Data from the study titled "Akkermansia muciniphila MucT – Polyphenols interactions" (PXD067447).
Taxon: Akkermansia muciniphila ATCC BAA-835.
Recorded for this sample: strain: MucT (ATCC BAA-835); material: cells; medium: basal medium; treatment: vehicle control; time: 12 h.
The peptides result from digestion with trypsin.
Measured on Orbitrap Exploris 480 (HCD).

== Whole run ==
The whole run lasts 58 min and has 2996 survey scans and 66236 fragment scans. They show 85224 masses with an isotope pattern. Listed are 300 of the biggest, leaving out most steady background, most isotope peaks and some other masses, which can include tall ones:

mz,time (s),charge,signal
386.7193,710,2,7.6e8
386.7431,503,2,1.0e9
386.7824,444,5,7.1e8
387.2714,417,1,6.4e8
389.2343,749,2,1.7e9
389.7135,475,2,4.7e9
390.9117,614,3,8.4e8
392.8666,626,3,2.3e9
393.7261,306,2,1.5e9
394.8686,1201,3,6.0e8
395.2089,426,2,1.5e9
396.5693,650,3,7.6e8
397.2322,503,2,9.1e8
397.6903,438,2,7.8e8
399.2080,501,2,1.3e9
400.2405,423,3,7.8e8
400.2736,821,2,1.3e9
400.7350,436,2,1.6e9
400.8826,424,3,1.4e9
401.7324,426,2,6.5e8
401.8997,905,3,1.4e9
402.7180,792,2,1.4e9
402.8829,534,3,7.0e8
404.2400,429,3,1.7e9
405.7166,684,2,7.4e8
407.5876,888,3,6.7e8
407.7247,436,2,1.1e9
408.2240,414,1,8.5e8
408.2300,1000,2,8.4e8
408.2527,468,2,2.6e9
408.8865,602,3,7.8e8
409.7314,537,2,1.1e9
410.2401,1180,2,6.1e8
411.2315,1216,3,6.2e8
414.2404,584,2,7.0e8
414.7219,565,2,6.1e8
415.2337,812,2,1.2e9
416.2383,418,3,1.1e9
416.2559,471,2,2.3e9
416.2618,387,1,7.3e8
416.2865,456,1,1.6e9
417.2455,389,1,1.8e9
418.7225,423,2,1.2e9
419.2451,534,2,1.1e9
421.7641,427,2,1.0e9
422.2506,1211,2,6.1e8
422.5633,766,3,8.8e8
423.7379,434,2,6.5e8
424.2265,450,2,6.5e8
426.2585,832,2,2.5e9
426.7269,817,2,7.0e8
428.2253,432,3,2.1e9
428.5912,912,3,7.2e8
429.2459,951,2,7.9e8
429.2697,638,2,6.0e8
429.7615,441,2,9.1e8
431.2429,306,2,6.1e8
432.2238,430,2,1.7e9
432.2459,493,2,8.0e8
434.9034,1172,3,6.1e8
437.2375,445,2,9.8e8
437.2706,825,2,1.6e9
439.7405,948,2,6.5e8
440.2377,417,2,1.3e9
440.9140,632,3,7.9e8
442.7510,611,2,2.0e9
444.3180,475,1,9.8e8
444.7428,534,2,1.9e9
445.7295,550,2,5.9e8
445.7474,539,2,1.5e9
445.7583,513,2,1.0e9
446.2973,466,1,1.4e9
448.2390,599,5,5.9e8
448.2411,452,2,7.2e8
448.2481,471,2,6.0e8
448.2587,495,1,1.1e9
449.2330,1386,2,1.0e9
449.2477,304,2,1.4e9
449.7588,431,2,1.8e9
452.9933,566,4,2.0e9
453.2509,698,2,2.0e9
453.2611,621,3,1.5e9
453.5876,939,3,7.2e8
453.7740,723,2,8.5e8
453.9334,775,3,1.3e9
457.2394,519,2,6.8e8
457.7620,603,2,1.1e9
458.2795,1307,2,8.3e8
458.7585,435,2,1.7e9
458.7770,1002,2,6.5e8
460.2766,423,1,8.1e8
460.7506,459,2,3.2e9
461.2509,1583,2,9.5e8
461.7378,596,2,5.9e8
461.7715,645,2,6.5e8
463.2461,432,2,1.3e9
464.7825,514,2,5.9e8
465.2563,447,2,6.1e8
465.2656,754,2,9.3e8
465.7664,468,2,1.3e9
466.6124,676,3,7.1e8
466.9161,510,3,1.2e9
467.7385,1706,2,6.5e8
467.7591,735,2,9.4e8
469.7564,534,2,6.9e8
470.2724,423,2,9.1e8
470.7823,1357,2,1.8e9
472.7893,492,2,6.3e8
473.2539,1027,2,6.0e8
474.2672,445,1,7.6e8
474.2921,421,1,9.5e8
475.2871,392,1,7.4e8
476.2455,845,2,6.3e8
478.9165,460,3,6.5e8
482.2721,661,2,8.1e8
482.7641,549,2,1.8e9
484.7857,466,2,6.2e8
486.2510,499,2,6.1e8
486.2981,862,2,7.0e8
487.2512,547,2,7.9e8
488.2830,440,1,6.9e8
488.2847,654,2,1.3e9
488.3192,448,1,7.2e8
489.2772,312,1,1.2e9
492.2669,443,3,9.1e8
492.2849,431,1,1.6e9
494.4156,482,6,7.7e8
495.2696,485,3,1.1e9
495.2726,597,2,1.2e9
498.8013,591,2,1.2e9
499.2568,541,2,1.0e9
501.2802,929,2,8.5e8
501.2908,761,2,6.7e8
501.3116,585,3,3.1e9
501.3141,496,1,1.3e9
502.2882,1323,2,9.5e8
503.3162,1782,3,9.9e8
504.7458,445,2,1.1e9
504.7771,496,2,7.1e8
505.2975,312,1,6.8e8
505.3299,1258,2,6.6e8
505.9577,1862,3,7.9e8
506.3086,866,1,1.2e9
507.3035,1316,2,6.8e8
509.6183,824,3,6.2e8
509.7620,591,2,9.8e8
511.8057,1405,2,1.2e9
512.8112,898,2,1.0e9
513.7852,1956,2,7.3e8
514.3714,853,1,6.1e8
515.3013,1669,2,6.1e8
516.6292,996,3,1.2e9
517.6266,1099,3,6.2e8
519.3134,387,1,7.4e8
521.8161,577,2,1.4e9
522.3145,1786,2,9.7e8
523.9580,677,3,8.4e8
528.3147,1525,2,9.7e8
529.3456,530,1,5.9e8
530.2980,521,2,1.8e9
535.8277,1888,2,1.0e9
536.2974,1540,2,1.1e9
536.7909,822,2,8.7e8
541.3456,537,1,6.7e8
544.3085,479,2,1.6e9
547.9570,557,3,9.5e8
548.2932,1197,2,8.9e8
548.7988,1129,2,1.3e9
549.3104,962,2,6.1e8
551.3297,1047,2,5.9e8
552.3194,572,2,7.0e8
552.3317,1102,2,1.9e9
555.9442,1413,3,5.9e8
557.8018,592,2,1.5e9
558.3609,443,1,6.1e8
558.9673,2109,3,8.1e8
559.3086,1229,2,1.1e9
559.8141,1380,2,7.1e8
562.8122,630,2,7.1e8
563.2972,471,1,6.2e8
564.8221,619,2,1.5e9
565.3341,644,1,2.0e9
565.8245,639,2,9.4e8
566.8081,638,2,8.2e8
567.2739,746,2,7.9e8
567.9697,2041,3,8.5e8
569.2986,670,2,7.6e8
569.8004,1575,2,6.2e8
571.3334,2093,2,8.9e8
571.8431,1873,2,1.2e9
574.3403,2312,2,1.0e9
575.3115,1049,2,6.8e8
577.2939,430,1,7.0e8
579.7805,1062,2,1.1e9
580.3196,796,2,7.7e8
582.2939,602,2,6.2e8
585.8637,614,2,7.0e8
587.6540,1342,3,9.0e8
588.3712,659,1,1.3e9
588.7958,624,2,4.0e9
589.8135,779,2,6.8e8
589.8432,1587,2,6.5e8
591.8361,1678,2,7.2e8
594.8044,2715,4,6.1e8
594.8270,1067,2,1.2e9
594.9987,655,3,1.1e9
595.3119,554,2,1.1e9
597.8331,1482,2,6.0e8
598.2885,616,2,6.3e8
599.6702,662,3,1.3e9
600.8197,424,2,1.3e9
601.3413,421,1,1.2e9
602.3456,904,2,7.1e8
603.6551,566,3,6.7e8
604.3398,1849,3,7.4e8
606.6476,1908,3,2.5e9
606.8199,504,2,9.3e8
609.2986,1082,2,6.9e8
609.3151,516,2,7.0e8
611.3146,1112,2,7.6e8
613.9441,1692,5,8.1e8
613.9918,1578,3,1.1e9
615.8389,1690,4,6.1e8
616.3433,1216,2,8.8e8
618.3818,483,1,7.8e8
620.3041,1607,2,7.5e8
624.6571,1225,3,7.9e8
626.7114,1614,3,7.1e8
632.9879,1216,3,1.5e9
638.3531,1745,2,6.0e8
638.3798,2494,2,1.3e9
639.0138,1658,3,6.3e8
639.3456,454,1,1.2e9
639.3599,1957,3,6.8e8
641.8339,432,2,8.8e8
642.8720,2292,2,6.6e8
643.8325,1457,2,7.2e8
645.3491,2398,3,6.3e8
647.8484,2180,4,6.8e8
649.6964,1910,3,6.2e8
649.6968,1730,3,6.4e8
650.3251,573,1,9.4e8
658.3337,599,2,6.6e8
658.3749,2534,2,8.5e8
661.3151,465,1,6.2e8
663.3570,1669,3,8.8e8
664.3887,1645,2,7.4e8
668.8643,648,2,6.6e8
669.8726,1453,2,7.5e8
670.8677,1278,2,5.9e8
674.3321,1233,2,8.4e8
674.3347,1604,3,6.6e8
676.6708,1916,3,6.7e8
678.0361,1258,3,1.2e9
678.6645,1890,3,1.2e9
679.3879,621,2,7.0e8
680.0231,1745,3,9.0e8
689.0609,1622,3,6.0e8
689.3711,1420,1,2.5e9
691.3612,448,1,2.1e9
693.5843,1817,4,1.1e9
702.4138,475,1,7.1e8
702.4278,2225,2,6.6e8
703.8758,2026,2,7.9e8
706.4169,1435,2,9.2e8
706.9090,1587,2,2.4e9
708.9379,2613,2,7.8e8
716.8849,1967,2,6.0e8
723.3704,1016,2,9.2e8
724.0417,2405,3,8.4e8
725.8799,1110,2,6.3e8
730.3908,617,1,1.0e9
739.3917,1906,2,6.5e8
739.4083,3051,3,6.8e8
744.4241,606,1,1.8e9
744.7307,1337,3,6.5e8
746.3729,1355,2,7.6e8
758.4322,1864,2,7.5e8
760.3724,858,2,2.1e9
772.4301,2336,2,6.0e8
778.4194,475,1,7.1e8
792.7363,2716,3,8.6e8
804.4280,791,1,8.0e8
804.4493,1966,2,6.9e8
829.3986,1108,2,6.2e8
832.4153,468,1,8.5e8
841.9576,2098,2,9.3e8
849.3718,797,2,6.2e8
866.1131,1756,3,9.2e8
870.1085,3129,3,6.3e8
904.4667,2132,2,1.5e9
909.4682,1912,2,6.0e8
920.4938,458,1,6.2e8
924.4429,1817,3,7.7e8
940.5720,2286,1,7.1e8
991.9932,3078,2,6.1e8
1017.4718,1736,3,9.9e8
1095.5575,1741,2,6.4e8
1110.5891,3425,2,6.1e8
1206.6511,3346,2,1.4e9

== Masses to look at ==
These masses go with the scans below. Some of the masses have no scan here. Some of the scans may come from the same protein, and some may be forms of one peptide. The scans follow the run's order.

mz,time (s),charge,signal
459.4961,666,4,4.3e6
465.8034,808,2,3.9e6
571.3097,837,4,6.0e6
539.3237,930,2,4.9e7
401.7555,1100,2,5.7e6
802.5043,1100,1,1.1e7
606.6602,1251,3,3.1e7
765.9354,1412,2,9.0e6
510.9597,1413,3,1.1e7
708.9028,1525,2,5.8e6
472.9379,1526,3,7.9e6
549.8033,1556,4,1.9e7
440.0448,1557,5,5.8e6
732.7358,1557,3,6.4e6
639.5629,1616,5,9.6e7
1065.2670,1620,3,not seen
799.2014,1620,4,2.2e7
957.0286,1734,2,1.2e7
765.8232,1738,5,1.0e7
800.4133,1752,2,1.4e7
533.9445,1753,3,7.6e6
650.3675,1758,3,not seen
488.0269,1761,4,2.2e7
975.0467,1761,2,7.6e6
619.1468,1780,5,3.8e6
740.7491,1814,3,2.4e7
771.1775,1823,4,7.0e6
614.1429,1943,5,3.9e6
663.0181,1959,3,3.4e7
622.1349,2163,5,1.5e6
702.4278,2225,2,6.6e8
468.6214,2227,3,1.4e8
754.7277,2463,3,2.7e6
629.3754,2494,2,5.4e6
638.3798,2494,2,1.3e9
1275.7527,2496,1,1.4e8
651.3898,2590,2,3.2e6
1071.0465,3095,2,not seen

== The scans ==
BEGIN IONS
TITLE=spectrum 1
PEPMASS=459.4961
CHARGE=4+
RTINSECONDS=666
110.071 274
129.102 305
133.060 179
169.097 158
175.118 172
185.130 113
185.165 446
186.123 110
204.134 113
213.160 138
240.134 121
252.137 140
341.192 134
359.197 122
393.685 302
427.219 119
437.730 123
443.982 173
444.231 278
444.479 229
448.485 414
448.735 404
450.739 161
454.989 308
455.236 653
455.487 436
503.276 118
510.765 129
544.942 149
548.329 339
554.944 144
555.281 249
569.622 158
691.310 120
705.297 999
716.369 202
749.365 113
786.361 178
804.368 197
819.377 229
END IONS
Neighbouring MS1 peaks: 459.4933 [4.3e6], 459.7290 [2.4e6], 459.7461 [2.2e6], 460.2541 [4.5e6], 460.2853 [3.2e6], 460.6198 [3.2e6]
Call: (+26.02)-NKPHVNVGTIGHVDHGK, 0.30
Source protein: Elongation factor Tu (tuf, B2UQY9), if the peptide is right
Peaks accounted for: 204.134 y2, 341.192 y3, 555.281 y5, 749.365 y7, 510.765 y10^2, 503.276 b4, 252.137 b4^2, 129.102 y1-H2O, 186.123 y2-H2O, 454.989 p-H2O^4, 455.236 p-NH3^4, 110.071 immonium H, 455.487 p-NH3^4 iso1

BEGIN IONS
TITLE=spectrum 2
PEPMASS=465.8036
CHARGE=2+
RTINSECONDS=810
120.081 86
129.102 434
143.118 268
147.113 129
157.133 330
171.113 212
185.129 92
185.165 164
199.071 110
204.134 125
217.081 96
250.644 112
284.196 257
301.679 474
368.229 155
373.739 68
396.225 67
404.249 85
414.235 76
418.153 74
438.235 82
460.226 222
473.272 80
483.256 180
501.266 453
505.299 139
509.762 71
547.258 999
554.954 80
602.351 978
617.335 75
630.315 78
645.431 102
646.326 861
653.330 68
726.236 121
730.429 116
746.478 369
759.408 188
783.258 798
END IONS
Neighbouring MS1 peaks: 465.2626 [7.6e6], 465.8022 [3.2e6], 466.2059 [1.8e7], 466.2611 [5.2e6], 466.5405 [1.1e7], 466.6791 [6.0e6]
Call: AITSVLAKK, 0.45
Source protein: Elongation factor Tu (tuf, B2UQY9), if the peptide is right
Peaks accounted for: 147.113 y1, 645.431 y6, 746.478 y7, 373.739 y7^2, 185.129 b2, 129.102 y1-H2O, 157.133 a2

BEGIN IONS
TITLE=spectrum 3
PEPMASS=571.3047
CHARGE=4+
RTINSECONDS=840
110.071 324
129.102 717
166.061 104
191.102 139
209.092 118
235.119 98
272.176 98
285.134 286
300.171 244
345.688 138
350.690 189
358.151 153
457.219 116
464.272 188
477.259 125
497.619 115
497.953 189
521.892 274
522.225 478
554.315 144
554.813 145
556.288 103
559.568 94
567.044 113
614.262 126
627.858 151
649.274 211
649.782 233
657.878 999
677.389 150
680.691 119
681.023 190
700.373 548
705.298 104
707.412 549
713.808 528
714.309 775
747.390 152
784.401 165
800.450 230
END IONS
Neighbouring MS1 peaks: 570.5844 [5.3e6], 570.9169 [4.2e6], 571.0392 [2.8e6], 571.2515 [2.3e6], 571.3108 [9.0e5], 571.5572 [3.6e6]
Call: NKPHVNVGTIGHVDHGKTSLTA, 0.90
Source protein: Elongation factor Tu (tuf, B2UQY9)
Peaks accounted for: 191.102 y2, 677.389 y7, 747.390 y15^2, 680.691 y20^3, 477.259 b4, 345.688 b6^2, 567.044 p-NH3^4, 110.071 immonium H, 681.023 y20^3 iso1

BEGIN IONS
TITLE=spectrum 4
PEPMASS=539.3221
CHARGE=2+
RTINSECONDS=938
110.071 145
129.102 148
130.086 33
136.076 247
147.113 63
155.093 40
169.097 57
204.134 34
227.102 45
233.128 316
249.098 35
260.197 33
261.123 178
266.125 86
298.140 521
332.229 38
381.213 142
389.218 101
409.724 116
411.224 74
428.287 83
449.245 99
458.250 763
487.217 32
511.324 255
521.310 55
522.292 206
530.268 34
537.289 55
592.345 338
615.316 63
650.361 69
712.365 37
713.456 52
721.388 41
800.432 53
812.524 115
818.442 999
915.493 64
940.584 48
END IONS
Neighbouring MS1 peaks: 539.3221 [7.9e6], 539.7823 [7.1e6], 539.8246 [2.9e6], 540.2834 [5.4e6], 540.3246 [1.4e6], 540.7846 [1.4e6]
Call: HQVLTAPAIK, 0.90
Source protein: Methionyl-tRNA formyltransferase (fmt, B2UQR9)
Peaks accounted for: 147.113 y1, 260.197 y2, 428.287 y4, 713.456 y7, 812.524 y8, 940.584 y9, 266.125 b2, 650.361 b6, 129.102 y1-H2O, 130.086 y1-NH3, 249.098 b2-NH3, 110.071 immonium H

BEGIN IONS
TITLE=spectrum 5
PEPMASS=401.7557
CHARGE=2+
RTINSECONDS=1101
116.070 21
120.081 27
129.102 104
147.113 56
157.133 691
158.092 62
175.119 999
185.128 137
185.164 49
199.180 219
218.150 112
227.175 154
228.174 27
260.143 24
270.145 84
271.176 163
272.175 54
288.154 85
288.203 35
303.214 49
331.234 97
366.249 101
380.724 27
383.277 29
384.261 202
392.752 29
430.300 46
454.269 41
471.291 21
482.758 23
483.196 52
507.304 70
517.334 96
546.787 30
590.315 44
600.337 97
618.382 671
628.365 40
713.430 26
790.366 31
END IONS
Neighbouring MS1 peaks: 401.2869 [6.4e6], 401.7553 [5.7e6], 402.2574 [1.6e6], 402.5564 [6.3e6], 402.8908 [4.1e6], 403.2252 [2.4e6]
Call: AITSVLAK, 0.99
Source protein: Elongation factor Tu (tuf, B2UQY9)
Peaks accounted for: 147.113 y1, 218.150 y2, 331.234 y3, 430.300 y4, 517.334 y5, 618.382 y6, 185.128 b2, 129.102 y1-H2O, 454.269 b5-H2O, 157.133 a2, 392.752 p-H2O^2, 270.145 internal TSV-H2O, 288.154 internal TSV

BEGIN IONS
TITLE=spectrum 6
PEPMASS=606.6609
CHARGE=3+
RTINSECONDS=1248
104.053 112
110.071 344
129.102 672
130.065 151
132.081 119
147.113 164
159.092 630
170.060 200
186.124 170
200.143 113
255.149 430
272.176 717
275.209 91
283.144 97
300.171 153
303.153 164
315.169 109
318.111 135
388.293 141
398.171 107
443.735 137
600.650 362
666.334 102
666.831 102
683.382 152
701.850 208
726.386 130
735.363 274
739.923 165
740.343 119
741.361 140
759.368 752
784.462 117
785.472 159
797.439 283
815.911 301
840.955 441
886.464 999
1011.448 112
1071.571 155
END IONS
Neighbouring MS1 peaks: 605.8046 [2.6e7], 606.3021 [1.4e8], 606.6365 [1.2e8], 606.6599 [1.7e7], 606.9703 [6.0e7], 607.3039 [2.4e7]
Call: HSDLAGLVTQPDRPVGR, 0.90
Source protein: Methionyl-tRNA formyltransferase (fmt, B2UQR9)
Peaks accounted for: 683.382 y13^2, 739.923 y14^2, 797.439 y15^2, 840.955 y16^2, 600.650 p-H2O^3, 110.071 immonium H

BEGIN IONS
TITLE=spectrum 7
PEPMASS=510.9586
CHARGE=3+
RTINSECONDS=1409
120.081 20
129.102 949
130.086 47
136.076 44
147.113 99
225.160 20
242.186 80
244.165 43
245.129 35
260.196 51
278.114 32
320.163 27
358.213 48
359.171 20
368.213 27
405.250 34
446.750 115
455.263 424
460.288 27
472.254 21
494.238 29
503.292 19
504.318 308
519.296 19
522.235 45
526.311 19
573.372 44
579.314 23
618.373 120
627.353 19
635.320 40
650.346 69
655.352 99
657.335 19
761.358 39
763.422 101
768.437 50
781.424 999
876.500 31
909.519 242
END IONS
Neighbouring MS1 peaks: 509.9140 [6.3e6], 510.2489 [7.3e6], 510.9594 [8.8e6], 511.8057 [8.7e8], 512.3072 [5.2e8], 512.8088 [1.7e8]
Call: IRQQEILATYAPK, 0.90
Source protein: Methionyl-tRNA formyltransferase (fmt, B2UQR9)
Peaks accounted for: 147.113 y1, 244.165 y2, 579.314 y5, 650.346 y6, 526.311 b4, 655.352 b5, 768.437 b6, 129.102 y1-H2O, 130.086 y1-NH3, 627.353 a5, 136.076 immonium Y
Probable co-eluting peptide: IKYNPFLK/2 at m/z 511.81, with 242.186 b2, 260.196 y2, 405.250 b3, 504.318 y4, 519.296 b4, 781.424 y6, 876.500 b7, 909.519 y7

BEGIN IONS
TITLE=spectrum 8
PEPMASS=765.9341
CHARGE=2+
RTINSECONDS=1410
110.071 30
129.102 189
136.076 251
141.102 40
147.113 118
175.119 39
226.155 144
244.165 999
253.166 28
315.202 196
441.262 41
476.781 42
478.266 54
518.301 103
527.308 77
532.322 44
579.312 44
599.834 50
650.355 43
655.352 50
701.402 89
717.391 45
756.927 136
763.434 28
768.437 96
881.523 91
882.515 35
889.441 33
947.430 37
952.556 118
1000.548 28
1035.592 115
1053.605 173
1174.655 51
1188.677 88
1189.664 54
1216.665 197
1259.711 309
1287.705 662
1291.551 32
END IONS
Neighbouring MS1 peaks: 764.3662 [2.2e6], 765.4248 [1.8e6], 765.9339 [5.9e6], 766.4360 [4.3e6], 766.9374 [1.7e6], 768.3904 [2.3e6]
Same neutral mass as scan 7, in a different charge state and at about the same time. Recurring here: that scan's b5, b6, y1, y2, y5 and y6.
Call: IRQQEILATYAPK, 0.99
Source protein: Methionyl-tRNA formyltransferase (fmt, B2UQR9)
Peaks accounted for: 147.113 y1, 244.165 y2, 315.202 y3, 478.266 y4, 579.312 y5, 650.355 y6, 763.434 y7, 655.352 b5, 768.437 b6, 881.523 b7, 441.262 b7^2, 952.556 b8, 476.781 b8^2, 1053.605 b9, 527.308 b9^2, 1216.665 b10, 1287.705 b11, 129.102 y1-H2O, 226.155 y2-H2O, 253.166 b2-NH3, 1035.592 b9-H2O, 518.301 b9-H2O^2, 599.834 b10-H2O^2, 1188.677 a10, 1259.711 a11, 756.927 p-H2O^2, 136.076 immonium Y

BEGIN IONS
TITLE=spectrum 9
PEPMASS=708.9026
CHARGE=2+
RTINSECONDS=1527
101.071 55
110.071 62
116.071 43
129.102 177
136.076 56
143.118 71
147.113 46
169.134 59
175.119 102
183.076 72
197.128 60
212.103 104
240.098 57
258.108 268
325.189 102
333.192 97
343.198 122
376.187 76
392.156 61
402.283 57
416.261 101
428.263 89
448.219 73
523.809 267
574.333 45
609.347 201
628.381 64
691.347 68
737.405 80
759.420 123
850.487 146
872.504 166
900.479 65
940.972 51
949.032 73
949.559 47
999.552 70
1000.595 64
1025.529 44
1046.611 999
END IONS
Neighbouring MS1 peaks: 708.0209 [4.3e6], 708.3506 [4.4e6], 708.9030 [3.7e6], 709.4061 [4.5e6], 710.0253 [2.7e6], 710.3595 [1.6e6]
Call: EAGIPVLQPHSLR, 0.99
Source protein: Methionyl-tRNA formyltransferase (fmt, B2UQR9)
Peaks accounted for: 175.119 y1, 609.347 y5, 737.405 y6, 850.487 y7, 949.559 y8, 1046.611 y9, 523.809 y9^2, 258.108 b3, 183.076 b2-H2O, 240.098 b3-H2O, 169.134 internal PV-CO, 197.128 internal PV, 101.071 immonium Q, 110.071 immonium H

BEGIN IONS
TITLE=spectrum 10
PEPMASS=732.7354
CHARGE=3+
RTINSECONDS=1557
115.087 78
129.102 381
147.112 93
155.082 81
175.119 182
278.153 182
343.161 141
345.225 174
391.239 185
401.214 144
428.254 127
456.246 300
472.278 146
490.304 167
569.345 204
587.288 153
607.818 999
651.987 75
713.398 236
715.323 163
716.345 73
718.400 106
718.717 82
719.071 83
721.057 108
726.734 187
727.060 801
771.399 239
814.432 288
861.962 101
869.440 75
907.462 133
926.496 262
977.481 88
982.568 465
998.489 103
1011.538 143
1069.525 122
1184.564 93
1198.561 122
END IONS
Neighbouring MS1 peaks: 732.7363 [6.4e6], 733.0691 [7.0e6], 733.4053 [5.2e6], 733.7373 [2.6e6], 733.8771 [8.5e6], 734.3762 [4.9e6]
Call: LLRADGKIDWTRPAEEIGR, 0.90
Source protein: Methionyl-tRNA formyltransferase (fmt, B2UQR9)
Peaks accounted for: 175.119 y1, 345.225 y3, 771.399 y7, 607.818 y10^2, 814.432 y14^2, 907.462 y16^2, 569.345 b5, 982.568 b9, 713.398 b12^2, 861.962 b15^2, 926.496 b16^2, 1011.538 b18^2, 726.734 p-H2O^3, 727.060 p-NH3^3

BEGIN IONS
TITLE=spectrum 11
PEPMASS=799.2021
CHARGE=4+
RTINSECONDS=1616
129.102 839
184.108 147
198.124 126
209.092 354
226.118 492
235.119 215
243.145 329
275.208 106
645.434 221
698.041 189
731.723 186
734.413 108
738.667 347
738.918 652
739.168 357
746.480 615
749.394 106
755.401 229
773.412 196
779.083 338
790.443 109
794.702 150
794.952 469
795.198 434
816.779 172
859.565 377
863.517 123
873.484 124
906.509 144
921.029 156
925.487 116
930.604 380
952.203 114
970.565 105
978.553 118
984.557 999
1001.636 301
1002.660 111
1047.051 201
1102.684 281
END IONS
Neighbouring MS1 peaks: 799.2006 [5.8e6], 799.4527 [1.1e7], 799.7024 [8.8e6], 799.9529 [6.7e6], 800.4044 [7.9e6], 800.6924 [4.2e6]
Call: NKPHVNVGTIGHVDHGKTSLTAAITSVLAKK, 0.90
Source protein: Elongation factor Tu (tuf, B2UQY9)
Peaks accounted for: 275.208 y2, 645.434 y6, 746.480 y7, 859.565 y8, 930.604 y9, 1001.636 y10, 1102.684 y11, 863.517 y17^2, 921.029 y18^2, 970.565 y19^2, 873.484 y26^3, 906.509 y27^3, 952.203 y28^3, 984.557 y29^3, 738.667 y29^4, 243.145 b2, 698.041 b20^3, 731.723 b21^3, 755.401 b22^3, 779.083 b23^3, 816.779 b24^3, 129.102 y1-H2O, 226.118 b2-NH3, 794.702 p-H2O^4, 794.952 p-NH3^4, 235.119 internal PH, 738.918 y29^4 iso1, 739.168 y29^4 iso2, 795.198 p-NH3^4 iso1

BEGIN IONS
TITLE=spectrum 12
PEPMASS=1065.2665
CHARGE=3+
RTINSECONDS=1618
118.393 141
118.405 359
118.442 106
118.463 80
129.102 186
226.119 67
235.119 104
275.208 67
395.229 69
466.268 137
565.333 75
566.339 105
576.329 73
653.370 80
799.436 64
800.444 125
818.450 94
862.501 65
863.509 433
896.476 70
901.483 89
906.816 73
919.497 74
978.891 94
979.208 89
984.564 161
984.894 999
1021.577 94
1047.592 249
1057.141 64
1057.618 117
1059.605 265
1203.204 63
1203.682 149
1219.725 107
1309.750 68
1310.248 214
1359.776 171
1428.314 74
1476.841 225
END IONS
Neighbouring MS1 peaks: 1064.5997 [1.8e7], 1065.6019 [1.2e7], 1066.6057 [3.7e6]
The same neutral mass as scan 11, at another charge and at about the same time. Shared peaks include scan 11's y2, y17^2 and y29^3.
Call: NKPHVNVGTIGHVDHGKTSLTAAITSVLAKK, 0.60
Source protein: Elongation factor Tu (tuf, B2UQY9), if the peptide is right
Peaks accounted for: 275.208 y2, 863.509 y17^2, 1203.204 y24^2, 1309.750 y26^2, 984.564 y29^3, 576.329 b5, 395.229 b7^2, 129.102 y1-H2O, 226.119 b2-NH3, 1059.605 p-NH3^3

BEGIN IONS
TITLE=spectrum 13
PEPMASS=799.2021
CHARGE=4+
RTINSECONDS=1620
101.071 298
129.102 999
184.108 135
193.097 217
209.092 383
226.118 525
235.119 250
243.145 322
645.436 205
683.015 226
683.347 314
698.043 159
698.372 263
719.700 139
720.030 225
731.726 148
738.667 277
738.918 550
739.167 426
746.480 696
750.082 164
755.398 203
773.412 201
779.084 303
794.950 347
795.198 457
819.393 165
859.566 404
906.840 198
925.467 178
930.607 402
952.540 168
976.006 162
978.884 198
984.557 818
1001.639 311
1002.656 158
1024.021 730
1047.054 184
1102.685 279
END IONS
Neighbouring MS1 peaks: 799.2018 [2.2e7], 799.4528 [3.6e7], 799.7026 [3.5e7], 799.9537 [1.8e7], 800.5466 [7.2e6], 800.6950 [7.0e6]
The same precursor as scan 11 and at about the same time. The peaks in common include that scan's y6, y7, y8, y9, y10, y11, y29^3 and y29^4.
Call: NKPHVNVGTIGHVDHGKTSLTAAITSVLAKK, 0.60
Source protein: Elongation factor Tu (tuf, B2UQY9), if the peptide is right
Peaks accounted for: 645.436 y6, 746.480 y7, 859.566 y8, 930.607 y9, 1001.639 y10, 1102.685 y11, 984.557 y29^3, 738.667 y29^4, 243.145 b2, 698.043 b20^3, 731.726 b21^3, 755.398 b22^3, 779.084 b23^3, 129.102 y1-H2O, 226.118 b2-NH3, 794.950 p-NH3^4, 235.119 internal PH, 698.372 b20^3 iso1, 738.918 y29^4 iso1, 739.167 y29^4 iso2, 795.198 p-NH3^4 iso1

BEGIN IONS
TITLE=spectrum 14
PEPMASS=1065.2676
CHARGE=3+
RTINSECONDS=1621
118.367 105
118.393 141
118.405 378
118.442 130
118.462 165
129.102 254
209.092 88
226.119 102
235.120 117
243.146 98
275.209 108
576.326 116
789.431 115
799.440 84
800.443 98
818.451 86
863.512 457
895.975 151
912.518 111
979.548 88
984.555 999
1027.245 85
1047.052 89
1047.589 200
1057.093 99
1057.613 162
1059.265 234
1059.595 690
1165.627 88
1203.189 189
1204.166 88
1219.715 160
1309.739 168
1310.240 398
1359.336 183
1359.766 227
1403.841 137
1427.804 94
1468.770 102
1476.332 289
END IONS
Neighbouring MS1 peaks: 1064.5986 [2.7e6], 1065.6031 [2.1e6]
Same neutral mass as scan 11, in a different charge state and at about the same time. The peaks in common include that scan's b2, y2, y17^2 and y29^3.
Call: NKPHVNVGTIGHVDHGKTSLTAAITSVLAKK, 0.60
Source protein: Elongation factor Tu (tuf, B2UQY9), if the peptide is right
Peaks accounted for: 275.209 y2, 1403.841 y14, 863.512 y17^2, 1203.189 y24^2, 1309.739 y26^2, 1427.804 y28^2, 1476.332 y29^2, 984.555 y29^3, 243.146 b2, 576.326 b5, 789.431 b7, 1468.770 b14, 895.975 b17^2, 129.102 y1-H2O, 912.518 y18-NH3^2, 226.119 b2-NH3, 1059.265 p-H2O^3, 1059.595 p-NH3^3, 235.120 internal PH, 1310.240 y26^2 iso1

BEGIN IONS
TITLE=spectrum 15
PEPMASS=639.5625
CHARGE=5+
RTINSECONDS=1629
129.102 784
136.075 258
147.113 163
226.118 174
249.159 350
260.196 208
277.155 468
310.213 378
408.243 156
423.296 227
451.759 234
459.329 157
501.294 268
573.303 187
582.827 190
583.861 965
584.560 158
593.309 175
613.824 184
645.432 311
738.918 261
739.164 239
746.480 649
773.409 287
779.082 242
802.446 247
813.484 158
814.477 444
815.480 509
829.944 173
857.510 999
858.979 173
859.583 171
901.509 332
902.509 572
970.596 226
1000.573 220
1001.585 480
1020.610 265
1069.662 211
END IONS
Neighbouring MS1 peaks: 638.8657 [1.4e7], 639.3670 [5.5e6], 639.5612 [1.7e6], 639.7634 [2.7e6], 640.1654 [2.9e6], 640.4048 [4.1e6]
The same neutral mass as scan 11, at another charge and at about the same time. Recurring here: that scan's b23^3, y6 and y7.
Call: NKPHVNVGTIGHVDHGKTSLTAAITSVLAKK, 0.60
Source protein: Elongation factor Tu (tuf, B2UQY9), if the peptide is right
Peaks accounted for: 147.113 y1, 459.329 y4, 645.432 y6, 746.480 y7, 779.082 b23^3, 129.102 y1-H2O, 226.118 b2-NH3
Probable co-eluting peptide: IPVLPSGKLDIK/2 at m/z 640.40, with 260.196 y2, 310.213 b3, 423.296 b4, 857.510 y8, 970.596 y9, 1020.610 b10, 1069.662 y10

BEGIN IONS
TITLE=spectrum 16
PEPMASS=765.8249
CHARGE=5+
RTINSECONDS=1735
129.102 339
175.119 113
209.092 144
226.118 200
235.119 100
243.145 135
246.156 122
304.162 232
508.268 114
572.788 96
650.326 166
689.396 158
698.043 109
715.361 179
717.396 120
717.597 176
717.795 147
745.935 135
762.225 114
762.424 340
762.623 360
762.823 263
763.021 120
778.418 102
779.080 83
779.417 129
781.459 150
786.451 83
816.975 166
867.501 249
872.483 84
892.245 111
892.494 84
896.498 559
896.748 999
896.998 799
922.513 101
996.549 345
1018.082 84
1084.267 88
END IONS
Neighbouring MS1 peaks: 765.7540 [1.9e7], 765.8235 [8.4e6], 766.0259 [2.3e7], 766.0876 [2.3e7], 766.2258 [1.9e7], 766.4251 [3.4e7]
Compared with scan 11, this peptide measures about 631.31 Da heavier. Recurring here: scan 11's b2, b20^3 and b23^3.
Call: NKPHVNVGTIGHVDHGKTSLTAAITSVLAKKGFAEAR, 0.90
Source protein: Elongation factor Tu (tuf, B2UQY9)
Peaks accounted for: 175.119 y1, 246.156 y2, 650.326 y6, 778.418 y7, 689.396 y13^2, 745.935 y14^2, 781.459 y15^2, 816.975 y16^2, 867.501 y17^2, 1018.082 y20^2, 786.451 y23^3, 922.513 y27^3, 717.396 y35^5, 243.145 b2, 698.043 b20^3, 779.080 b23^3, 226.118 b2-NH3, 762.225 p-H2O^5, 762.424 p-NH3^5, 717.597 y35^5 iso1, 717.795 y35^5 iso2, 762.623 p-NH3^5 iso1, 762.823 p-NH3^5 iso2, 763.021 p-NH3^5 iso3, 779.417 b23^3 iso1

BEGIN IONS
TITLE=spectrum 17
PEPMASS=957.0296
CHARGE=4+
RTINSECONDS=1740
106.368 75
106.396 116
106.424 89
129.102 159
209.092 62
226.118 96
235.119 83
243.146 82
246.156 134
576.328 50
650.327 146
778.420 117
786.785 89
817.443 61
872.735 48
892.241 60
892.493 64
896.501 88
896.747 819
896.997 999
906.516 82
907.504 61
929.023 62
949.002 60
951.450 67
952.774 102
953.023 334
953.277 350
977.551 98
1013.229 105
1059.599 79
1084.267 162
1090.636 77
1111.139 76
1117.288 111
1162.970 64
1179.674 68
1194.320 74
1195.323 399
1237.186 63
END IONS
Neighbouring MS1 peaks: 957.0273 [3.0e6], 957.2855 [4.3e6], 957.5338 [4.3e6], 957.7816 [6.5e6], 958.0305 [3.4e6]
Same neutral mass as scan 16, at another charge and at about the same time. Shared peaks include that scan's b2, y2, y6 and y7.
Call: NKPHVNVGTIGHVDHGKTSLTAAITSVLAKKGFAEAR, 0.60
Source protein: Elongation factor Tu (tuf, B2UQY9), if the peptide is right
Peaks accounted for: 246.156 y2, 650.327 y6, 778.420 y7, 906.516 y8, 977.551 y9, 1090.636 y10, 243.146 b2, 576.328 b5, 226.118 b2-NH3, 952.774 p-NH3^4, 953.023 p-NH3^4 iso1, 953.277 p-NH3^4 iso2

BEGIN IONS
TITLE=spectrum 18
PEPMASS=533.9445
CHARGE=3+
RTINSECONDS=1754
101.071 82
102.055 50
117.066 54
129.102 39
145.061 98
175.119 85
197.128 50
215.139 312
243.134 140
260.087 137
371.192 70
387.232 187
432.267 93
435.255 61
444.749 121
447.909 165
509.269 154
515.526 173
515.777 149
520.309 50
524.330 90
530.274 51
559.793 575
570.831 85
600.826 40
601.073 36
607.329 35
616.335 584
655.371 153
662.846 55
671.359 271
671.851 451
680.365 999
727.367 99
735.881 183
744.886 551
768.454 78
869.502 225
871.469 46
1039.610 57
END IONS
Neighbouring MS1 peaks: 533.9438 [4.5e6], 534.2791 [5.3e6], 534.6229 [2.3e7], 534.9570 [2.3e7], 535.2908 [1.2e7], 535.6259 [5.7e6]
Call: SGDAETGITIMHIVR, 0.99
Source protein: Methionyl-tRNA formyltransferase (fmt, B2UQR9)
Peaks accounted for: 175.119 y1, 524.330 y4, 655.371 y5, 768.454 y6, 869.502 y7, 435.255 y7^2, 1039.610 y9, 520.309 y9^2, 570.831 y10^2, 145.061 b2, 260.087 b3, 117.066 a2, 102.055 immonium E

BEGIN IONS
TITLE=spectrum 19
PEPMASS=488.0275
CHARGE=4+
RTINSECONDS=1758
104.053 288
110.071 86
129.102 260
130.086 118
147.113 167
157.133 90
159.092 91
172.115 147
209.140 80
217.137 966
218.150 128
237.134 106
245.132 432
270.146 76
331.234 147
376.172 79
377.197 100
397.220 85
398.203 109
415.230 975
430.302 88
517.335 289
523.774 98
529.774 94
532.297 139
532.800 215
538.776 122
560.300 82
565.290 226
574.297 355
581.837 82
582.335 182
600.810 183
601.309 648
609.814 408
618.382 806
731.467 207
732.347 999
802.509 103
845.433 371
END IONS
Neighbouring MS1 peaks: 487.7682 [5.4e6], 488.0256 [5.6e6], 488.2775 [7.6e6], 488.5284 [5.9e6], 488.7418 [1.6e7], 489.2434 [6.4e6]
Against scan 5, this peptide measures about 1146.58 Da heavier. Recurring here: scan 5's y1, y2, y3, y4, y5 and y6.
Call: HVDHGKTSLTAAITSVLAK, 0.99
Source protein: Elongation factor Tu (tuf, B2UQY9)
Peaks accounted for: 147.113 y1, 218.150 y2, 331.234 y3, 430.302 y4, 517.335 y5, 618.382 y6, 731.467 y7, 802.509 y8, 237.134 b2, 538.776 b10^2, 574.297 b11^2, 609.814 b12^2, 129.102 y1-H2O, 130.086 y1-NH3, 529.774 b10-H2O^2, 565.290 b11-H2O^2, 600.810 b12-H2O^2, 209.140 a2, 110.071 immonium H

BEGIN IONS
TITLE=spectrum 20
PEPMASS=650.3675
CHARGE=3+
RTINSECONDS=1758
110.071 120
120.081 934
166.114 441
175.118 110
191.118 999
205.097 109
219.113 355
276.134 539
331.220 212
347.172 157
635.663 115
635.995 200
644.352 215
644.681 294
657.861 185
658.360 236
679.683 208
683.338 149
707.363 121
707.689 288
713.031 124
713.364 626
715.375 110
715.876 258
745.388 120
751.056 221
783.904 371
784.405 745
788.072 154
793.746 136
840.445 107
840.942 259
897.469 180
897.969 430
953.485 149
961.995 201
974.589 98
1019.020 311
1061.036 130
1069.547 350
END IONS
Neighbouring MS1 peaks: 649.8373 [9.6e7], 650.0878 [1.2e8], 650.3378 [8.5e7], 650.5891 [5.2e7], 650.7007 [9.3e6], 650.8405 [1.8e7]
Call: HVDHGKTSLTAAITSVLAK, 0.55
Source protein: Elongation factor Tu (tuf, B2UQY9), if the peptide is right
Peaks accounted for: 974.589 y10, 644.352 p-H2O^3, 644.681 p-NH3^3, 110.071 immonium H

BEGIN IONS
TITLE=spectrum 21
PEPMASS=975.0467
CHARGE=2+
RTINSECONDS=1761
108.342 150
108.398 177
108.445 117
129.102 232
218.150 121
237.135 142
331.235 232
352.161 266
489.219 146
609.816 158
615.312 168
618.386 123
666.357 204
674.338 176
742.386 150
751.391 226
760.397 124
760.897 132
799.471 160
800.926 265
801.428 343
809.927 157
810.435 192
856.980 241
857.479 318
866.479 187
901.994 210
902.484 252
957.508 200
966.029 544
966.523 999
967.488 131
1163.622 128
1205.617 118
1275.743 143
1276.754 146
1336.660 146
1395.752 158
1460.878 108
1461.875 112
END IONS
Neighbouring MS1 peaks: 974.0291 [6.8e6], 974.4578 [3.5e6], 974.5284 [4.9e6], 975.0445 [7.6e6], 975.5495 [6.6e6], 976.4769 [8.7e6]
The same neutral mass as scan 19, at another charge and at about the same time. Recurring here: scan 19's b2, b12^2, y2, y3 and y6.
Call: HVDHGKTSLTAAITSVLAK, 0.99
Source protein: Elongation factor Tu (tuf, B2UQY9)
Peaks accounted for: 218.150 y2, 331.235 y3, 618.386 y6, 1275.743 y13, 1460.878 y15, 799.471 y16^2, 856.980 y17^2, 237.135 b2, 352.161 b3, 489.219 b4, 674.338 b6, 609.816 b12^2, 666.357 b13^2, 760.397 b15^2, 809.927 b16^2, 866.479 b17^2, 901.994 b18^2, 129.102 y1-H2O, 751.391 b15-H2O^2, 800.926 b16-H2O^2, 801.428 b16-NH3^2, 857.479 b17-H2O^2, 966.029 p-H2O^2, 966.523 p-NH3^2, 760.897 b15^2 iso1, 810.435 b16^2 iso1, 1276.754 y13 iso1, 1461.875 y15 iso1

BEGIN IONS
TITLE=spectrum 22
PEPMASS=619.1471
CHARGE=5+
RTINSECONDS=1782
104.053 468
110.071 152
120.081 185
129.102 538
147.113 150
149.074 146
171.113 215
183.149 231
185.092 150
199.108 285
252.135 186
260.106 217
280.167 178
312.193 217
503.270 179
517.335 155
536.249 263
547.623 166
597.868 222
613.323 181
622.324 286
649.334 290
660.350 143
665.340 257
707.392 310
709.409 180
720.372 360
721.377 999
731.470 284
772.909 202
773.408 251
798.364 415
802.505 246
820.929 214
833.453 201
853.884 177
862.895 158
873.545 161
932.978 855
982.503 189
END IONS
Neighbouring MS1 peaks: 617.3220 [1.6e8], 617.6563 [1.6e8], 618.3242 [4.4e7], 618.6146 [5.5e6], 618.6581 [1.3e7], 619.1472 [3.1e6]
Call: no peptide assigned

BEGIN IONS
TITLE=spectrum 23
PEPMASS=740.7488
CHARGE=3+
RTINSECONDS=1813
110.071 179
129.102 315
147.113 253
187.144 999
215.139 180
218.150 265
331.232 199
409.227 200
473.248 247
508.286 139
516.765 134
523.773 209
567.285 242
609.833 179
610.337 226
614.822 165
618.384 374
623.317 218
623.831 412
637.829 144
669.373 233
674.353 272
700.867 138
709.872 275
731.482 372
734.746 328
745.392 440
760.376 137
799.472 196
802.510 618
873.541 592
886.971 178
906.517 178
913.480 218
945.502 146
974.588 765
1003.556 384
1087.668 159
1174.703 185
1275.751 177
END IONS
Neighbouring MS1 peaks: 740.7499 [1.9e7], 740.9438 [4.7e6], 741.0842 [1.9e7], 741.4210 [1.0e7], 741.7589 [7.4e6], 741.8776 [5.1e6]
Against scan 19, this peptide measures about 271.14 Da heavier. Recurring here: that scan's y1, y2, y3, y6 and y8. Shifted by that mass, divided by the ion's charge: that scan's b2 to 508.286 (b5 here), b10^2 to 674.353 (b13^2 here), b11^2 to 709.872 (b14^2 here), b12^2 to 745.392 (b15^2 here).
Call: TIGHVDHGKTSLTAAITSVLAK, 0.99
Source protein: Elongation factor Tu (tuf, B2UQY9)
Peaks accounted for: 147.113 y1, 218.150 y2, 331.232 y3, 618.384 y6, 802.510 y8, 873.541 y9, 974.588 y10, 1087.668 y11, 1174.703 y12, 1275.751 y13, 799.472 y16^2, 906.517 y18^2, 1003.556 y20^2, 669.373 y20^3, 215.139 b2, 508.286 b5, 623.317 b6, 760.376 b7, 945.502 b9, 473.248 b9^2, 523.773 b10^2, 567.285 b11^2, 623.831 b12^2, 674.353 b13^2, 709.872 b14^2, 745.392 b15^2, 129.102 y1-H2O, 614.822 b12-H2O^2, 700.867 b14-H2O^2, 886.971 b18-H2O^2, 187.144 a2, 734.746 p-H2O^3, 110.071 immonium H

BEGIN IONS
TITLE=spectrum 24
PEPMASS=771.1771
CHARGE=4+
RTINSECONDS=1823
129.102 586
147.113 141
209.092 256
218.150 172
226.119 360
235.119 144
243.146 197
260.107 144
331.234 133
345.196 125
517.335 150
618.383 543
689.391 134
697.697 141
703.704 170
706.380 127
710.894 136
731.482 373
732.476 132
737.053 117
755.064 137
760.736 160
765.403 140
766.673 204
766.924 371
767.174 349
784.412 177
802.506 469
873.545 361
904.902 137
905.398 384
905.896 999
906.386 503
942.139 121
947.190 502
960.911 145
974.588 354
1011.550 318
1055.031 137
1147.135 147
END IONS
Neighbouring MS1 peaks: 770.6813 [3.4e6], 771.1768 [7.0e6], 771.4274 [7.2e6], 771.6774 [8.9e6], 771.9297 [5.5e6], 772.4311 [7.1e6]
Call: NKPHVNVGTIGH(+15.99)VDHGKTSLTAAITSVLAK, 0.15; alternatively NKPHVNVGTIGHVDH(+15.99)GKTSLTAAITSVLAK, 0.15
These differ only in where the modification sits.
Source protein: Elongation factor Tu (tuf, B2UQY9), if the peptide is right
Peaks accounted for (top candidate): 147.113 y1, 218.150 y2, 331.234 y3, 517.335 y5, 618.383 y6, 802.506 y8, 873.545 y9, 974.588 y10, 1011.550 y20^2, 1147.135 y23^2, 947.190 y28^3, 243.146 b2, 737.053 b21^3, 760.736 b22^3, 784.412 b23^3, 129.102 y1-H2O, 226.119 b2-NH3, 766.673 p-H2O^4, 766.924 p-NH3^4, 235.119 internal PH, 767.174 p-NH3^4 iso1

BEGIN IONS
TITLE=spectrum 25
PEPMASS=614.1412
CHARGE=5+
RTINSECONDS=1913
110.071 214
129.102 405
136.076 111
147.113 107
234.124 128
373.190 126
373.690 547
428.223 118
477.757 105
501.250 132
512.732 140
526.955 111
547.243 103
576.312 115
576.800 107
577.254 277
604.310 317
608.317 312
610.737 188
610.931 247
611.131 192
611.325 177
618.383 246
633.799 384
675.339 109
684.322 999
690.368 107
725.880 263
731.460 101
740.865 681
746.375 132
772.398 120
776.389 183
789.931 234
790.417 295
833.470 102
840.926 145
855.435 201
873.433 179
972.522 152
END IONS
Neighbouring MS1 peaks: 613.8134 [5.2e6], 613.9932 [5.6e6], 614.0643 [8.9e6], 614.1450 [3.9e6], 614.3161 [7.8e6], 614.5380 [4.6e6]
Call: N(+0.98)KPHVNVGTIGHVDHGKTSLTAAITSVLAK, 0.20; alternatively NKPHVN(+0.98)VGTIGHVDHGKTSLTAAITSVLAK, 0.15; alternatively NKPHVNVGTIGHVDHGKTSLTAAITSVLAK isolated at M+1, 0.10
Source protein: Elongation factor Tu (tuf, B2UQY9), if the peptide is right
Peaks accounted for (top candidate): 147.113 y1, 618.383 y6, 731.460 y7, 790.417 b7, 129.102 y1-H2O, 772.398 b7-H2O, 610.737 p-NH3^5, 110.071 immonium H

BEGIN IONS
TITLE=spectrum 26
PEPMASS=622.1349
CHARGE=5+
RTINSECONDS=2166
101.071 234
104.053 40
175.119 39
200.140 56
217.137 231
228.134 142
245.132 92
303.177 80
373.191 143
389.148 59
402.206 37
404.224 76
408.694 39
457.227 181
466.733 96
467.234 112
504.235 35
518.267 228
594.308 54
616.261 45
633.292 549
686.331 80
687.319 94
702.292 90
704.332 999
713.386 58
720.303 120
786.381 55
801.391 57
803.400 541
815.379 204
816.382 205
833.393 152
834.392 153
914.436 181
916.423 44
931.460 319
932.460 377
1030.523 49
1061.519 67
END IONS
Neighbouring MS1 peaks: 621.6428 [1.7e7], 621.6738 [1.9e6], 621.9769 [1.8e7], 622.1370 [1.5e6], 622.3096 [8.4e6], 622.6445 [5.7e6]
Call: KLDAGDIIAQISTPLEGTETGGSLHDKLAR, 0.30; alternatively KLDAGDIIAQISTPLEGSETGGTLHDKLAR, 0.30
The fragments do not clearly separate these candidates.
Peaks accounted for (top candidate): 175.119 y1, 594.308 y17^3, 713.386 b7, 101.071 immonium Q
Probable co-eluting peptide: MIQMESLVQVADNTGAR/3 at m/z 621.64, with 245.132 b2, 303.177 y3, 373.191 b3, 404.224 y4, 504.235 b4, 518.267 y5, 633.292 y6, 704.332 y7, 720.303 b6, 803.400 y8, 833.393 b7, 931.460 y9, 932.460 b8, 1030.523 y10

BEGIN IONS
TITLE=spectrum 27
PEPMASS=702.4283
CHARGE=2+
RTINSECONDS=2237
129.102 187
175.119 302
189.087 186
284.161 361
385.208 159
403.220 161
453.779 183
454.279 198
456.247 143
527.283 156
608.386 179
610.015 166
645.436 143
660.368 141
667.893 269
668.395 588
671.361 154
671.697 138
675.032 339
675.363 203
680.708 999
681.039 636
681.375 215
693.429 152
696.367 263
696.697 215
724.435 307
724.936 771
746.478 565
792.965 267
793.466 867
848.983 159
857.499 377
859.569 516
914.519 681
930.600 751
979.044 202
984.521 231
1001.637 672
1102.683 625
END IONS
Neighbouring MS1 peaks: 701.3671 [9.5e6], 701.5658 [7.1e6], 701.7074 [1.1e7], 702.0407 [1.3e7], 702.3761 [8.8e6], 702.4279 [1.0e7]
Relative to scan 11, this peptide measures about 1789.94 Da lighter. Recurring here: scan 11's y6, y7, y8, y9, y10 and y11.
Call: TSLTAAITSVLAKK, 0.99
Source protein: Elongation factor Tu (tuf, B2UQY9)
Peaks accounted for: 645.436 y6, 746.478 y7, 859.569 y8, 930.600 y9, 1001.637 y10, 1102.683 y11, 608.386 y12^2, 189.087 b2, 403.220 b4, 129.102 y1-H2O, 284.161 b3-H2O, 385.208 b4-H2O, 456.247 b5-H2O, 527.283 b6-H2O, 693.429 p-H2O^2

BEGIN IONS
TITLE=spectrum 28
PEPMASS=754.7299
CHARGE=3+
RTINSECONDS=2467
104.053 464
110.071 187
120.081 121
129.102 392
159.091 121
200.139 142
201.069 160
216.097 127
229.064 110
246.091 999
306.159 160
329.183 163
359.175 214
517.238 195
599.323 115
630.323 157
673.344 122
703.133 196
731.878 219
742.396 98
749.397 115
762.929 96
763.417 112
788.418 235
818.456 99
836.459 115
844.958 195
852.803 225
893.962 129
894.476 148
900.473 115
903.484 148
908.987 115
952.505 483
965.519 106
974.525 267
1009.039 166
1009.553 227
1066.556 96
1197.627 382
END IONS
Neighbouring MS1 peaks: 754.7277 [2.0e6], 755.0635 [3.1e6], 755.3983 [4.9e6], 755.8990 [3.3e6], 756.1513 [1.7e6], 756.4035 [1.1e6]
Call: MNISQLIAGHPNLKDIHFDV, 0.90
Source protein: Methionyl-tRNA formyltransferase (fmt, B2UQR9)
Peaks accounted for: 517.238 y4, 630.323 y5, 1197.627 y10, 599.323 y10^2, 731.878 y13^2, 788.418 y14^2, 844.958 y15^2, 908.987 y16^2, 952.505 y17^2, 1009.039 y18^2, 246.091 b2, 359.175 b3, 900.473 y16-NH3^2, 229.064 b2-NH3, 216.097 internal SQ, 329.183 internal ISQ, 104.053 immonium M, 110.071 immonium H, 120.081 immonium F

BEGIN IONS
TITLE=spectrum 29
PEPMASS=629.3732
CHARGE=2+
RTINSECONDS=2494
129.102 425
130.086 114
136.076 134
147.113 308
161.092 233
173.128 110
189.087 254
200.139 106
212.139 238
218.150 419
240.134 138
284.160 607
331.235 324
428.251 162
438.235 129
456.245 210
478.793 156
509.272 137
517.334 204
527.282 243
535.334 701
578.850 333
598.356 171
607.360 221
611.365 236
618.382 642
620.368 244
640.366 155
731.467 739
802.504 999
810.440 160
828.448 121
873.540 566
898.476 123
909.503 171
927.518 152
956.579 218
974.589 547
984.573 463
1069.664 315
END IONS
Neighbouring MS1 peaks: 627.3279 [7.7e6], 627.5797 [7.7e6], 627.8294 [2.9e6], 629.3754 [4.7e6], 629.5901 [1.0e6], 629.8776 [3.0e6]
Relative to scan 27, the neutral mass is about 146.11 Da lighter. The peaks in common include that scan's b2. Shifted by that mass, divided by the ion's charge: that scan's y11 to 956.579 (y10 here), y12^2 to 535.334 (y11^2 here).
Call: TSLT(-18.01)AAITSVLAK, 0.85
Source protein: Elongation factor Tu (tuf, B2UQY9)
Peaks accounted for: 147.113 y1, 218.150 y2, 331.235 y3, 517.334 y5, 618.382 y6, 731.467 y7, 802.504 y8, 873.540 y9, 956.579 y10, 478.793 y10^2, 1069.664 y11, 535.334 y11^2, 578.850 y12^2, 189.087 b2, 456.245 b5, 527.282 b6, 640.366 b7, 828.448 b9, 927.518 b10, 129.102 y1-H2O, 130.086 y1-NH3, 200.139 y2-H2O, 284.160 b3-H2O, 438.235 b5-H2O, 509.272 b6-H2O, 810.440 b9-H2O, 909.503 b10-H2O, 161.092 a2, 428.251 a5, 620.368 p-H2O^2

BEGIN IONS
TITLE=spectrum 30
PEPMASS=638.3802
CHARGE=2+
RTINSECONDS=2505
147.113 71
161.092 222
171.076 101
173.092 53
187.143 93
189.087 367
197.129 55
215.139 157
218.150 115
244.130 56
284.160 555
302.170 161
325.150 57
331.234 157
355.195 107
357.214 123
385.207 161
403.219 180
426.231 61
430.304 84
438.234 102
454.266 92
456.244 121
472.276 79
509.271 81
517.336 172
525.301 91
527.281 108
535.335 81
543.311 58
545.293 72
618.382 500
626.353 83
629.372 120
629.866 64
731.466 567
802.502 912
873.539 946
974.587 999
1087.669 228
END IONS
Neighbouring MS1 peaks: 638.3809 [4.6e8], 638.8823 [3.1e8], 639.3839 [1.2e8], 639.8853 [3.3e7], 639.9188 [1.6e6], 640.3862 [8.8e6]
Against scan 29, this peptide measures about 18.01 Da heavier. Shared peaks include that scan's y1, y2, y3, y5, y6, y7, y8 and y9. Moved by the same mass: that scan's b6 to 545.293, y10 to 974.587, y11 to 1087.669.
Call: TSLTAAITSVLAK, 0.99
Source protein: Elongation factor Tu (tuf, B2UQY9)
Peaks accounted for: 147.113 y1, 218.150 y2, 331.234 y3, 430.304 y4, 517.336 y5, 618.382 y6, 731.466 y7, 802.502 y8, 873.539 y9, 974.587 y10, 1087.669 y11, 189.087 b2, 302.170 b3, 403.219 b4, 545.293 b6, 535.335 y11-H2O^2, 171.076 b2-H2O, 284.160 b3-H2O, 385.207 b4-H2O, 456.244 b5-H2O, 527.281 b6-H2O, 161.092 a2, 629.372 p-H2O^2, 629.866 p-NH3^2, 173.092 internal TA, 187.143 internal LT-CO, 197.129 internal LT-H2O, 215.139 internal LT, 244.130 internal TAA, 357.214 internal LTAA

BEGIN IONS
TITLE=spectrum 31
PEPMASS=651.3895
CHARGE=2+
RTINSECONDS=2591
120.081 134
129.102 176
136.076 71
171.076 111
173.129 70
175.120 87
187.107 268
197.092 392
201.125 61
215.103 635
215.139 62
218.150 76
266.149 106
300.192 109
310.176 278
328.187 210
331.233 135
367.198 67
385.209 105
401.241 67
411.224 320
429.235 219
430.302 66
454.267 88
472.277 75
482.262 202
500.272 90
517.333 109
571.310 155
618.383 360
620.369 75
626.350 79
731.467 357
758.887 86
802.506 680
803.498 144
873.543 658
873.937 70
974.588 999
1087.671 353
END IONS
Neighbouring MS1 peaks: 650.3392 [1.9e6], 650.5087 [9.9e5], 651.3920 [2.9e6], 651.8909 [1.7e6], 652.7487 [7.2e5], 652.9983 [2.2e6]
Relative to scan 30, the neutral mass is about 26.02 Da heavier. The peaks in common include that scan's y4, y5, y6, y7, y8, y9, y10 and y11. Moved by the same mass: that scan's b2 to 215.103, b3 to 328.187, b4 to 429.235, b6 to 571.310.
Call: (+26.02)-TSLTAAITSVLAK, 0.85
Source protein: Elongation factor Tu (tuf, B2UQY9)
Peaks accounted for: 218.150 y2, 331.233 y3, 430.302 y4, 517.333 y5, 618.383 y6, 731.467 y7, 802.506 y8, 873.543 y9, 974.588 y10, 1087.671 y11, 215.103 b2, 328.187 b3, 429.235 b4, 500.272 b5, 571.310 b6, 129.102 y1-H2O, 201.125 y2-NH3, 197.092 b2-H2O, 310.176 b3-H2O, 411.224 b4-H2O, 482.262 b5-H2O, 187.107 a2, 300.192 a3, 401.241 a4, 472.277 a5, 215.139 internal LT

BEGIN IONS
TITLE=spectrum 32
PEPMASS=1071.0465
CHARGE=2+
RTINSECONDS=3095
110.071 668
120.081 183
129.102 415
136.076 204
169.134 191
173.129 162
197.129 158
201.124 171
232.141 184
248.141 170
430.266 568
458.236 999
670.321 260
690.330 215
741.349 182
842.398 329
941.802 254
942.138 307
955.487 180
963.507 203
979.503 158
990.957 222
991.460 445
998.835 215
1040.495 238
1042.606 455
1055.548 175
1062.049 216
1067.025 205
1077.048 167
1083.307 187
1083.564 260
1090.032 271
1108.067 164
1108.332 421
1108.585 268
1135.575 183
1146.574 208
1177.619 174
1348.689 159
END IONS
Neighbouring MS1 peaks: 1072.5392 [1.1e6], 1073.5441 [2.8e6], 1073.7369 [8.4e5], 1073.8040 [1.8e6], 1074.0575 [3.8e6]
Call: unknown

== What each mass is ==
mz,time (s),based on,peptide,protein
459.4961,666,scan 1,(+26.02)-NKPHVNVGTIGHVDHGK (only a guess),"tuf, if the peptide is right"
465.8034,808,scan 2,AITSVLAKK (only a guess),"tuf, if the peptide is right"
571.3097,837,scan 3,NKPHVNVGTIGHVDHGKTSLTA,tuf
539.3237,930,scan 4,HQVLTAPAIK,fmt
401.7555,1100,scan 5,AITSVLAK,tuf
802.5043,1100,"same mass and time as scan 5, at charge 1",AITSVLAK,tuf
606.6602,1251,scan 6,HSDLAGLVTQPDRPVGR,fmt
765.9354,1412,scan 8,IRQQEILATYAPK,fmt
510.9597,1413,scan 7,IRQQEILATYAPK,fmt
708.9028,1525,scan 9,EAGIPVLQPHSLR,fmt
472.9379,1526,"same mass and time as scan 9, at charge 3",EAGIPVLQPHSLR,fmt
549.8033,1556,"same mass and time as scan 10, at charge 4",LLRADGKIDWTRPAEEIGR,fmt
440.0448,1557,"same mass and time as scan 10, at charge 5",LLRADGKIDWTRPAEEIGR,fmt
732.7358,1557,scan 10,LLRADGKIDWTRPAEEIGR,fmt
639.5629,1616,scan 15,NKPHVNVGTIGHVDHGKTSLTAAITSVLAKK (uncertain),"tuf, if the peptide is right"
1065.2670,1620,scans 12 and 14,NKPHVNVGTIGHVDHGKTSLTAAITSVLAKK (uncertain),"tuf, if the peptide is right"
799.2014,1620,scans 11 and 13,NKPHVNVGTIGHVDHGKTSLTAAITSVLAKK,tuf
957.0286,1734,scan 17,NKPHVNVGTIGHVDHGKTSLTAAITSVLAKKGFAEAR (uncertain),"tuf, if the peptide is right"
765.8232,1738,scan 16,NKPHVNVGTIGHVDHGKTSLTAAITSVLAKKGFAEAR,tuf
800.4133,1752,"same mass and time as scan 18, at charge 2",SGDAETGITIMHIVR,fmt
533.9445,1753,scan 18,SGDAETGITIMHIVR,fmt
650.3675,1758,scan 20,HVDHGKTSLTAAITSVLAK (uncertain),"tuf, if the peptide is right"
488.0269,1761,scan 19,HVDHGKTSLTAAITSVLAK,tuf
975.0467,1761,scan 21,HVDHGKTSLTAAITSVLAK,tuf
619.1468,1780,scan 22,unknown,-
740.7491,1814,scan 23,TIGHVDHGKTSLTAAITSVLAK,tuf
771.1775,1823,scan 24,NKPHVNVGTIGH(+15.99)VDHGKTSLTAAITSVLAK (only a guess),"tuf, if the peptide is right"
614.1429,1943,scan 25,N(+0.98)KPHVNVGTIGHVDHGKTSLTAAITSVLAK (only a guess),"tuf, if the peptide is right"
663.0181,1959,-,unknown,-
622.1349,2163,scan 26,KLDAGDIIAQISTPLEGTETGGSLHDKLAR (only a guess),-
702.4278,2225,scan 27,TSLTAAITSVLAKK,tuf
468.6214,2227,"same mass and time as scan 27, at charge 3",TSLTAAITSVLAKK,tuf
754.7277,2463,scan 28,MNISQLIAGHPNLKDIHFDV,fmt
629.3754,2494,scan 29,TSLT(-18.01)AAITSVLAK,tuf
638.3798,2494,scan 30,TSLTAAITSVLAK,tuf
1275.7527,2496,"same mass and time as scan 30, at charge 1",TSLTAAITSVLAK,tuf
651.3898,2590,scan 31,(+26.02)-TSLTAAITSVLAK,tuf
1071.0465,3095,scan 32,unknown,-

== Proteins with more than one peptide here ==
- Scans 3, 5, 11, 16, 19, 21, 23, 27, 29, 30 and 31: 8 peptides of Elongation factor Tu (tuf, B2UQY9). These scans cover residues 9-45 of its 394 residues. Scans 1, 2, 12, 13, 14, 15, 17, 20, 24 and 25 may belong here too.
- Scans 4, 6, 7, 8, 9, 10, 18 and 28: 7 peptides of Methionyl-tRNA formyltransferase (fmt, B2UQR9). These scans cover residues 22-48, 53-65, 125-139, 190-221 and 295-314 of its 314 residues.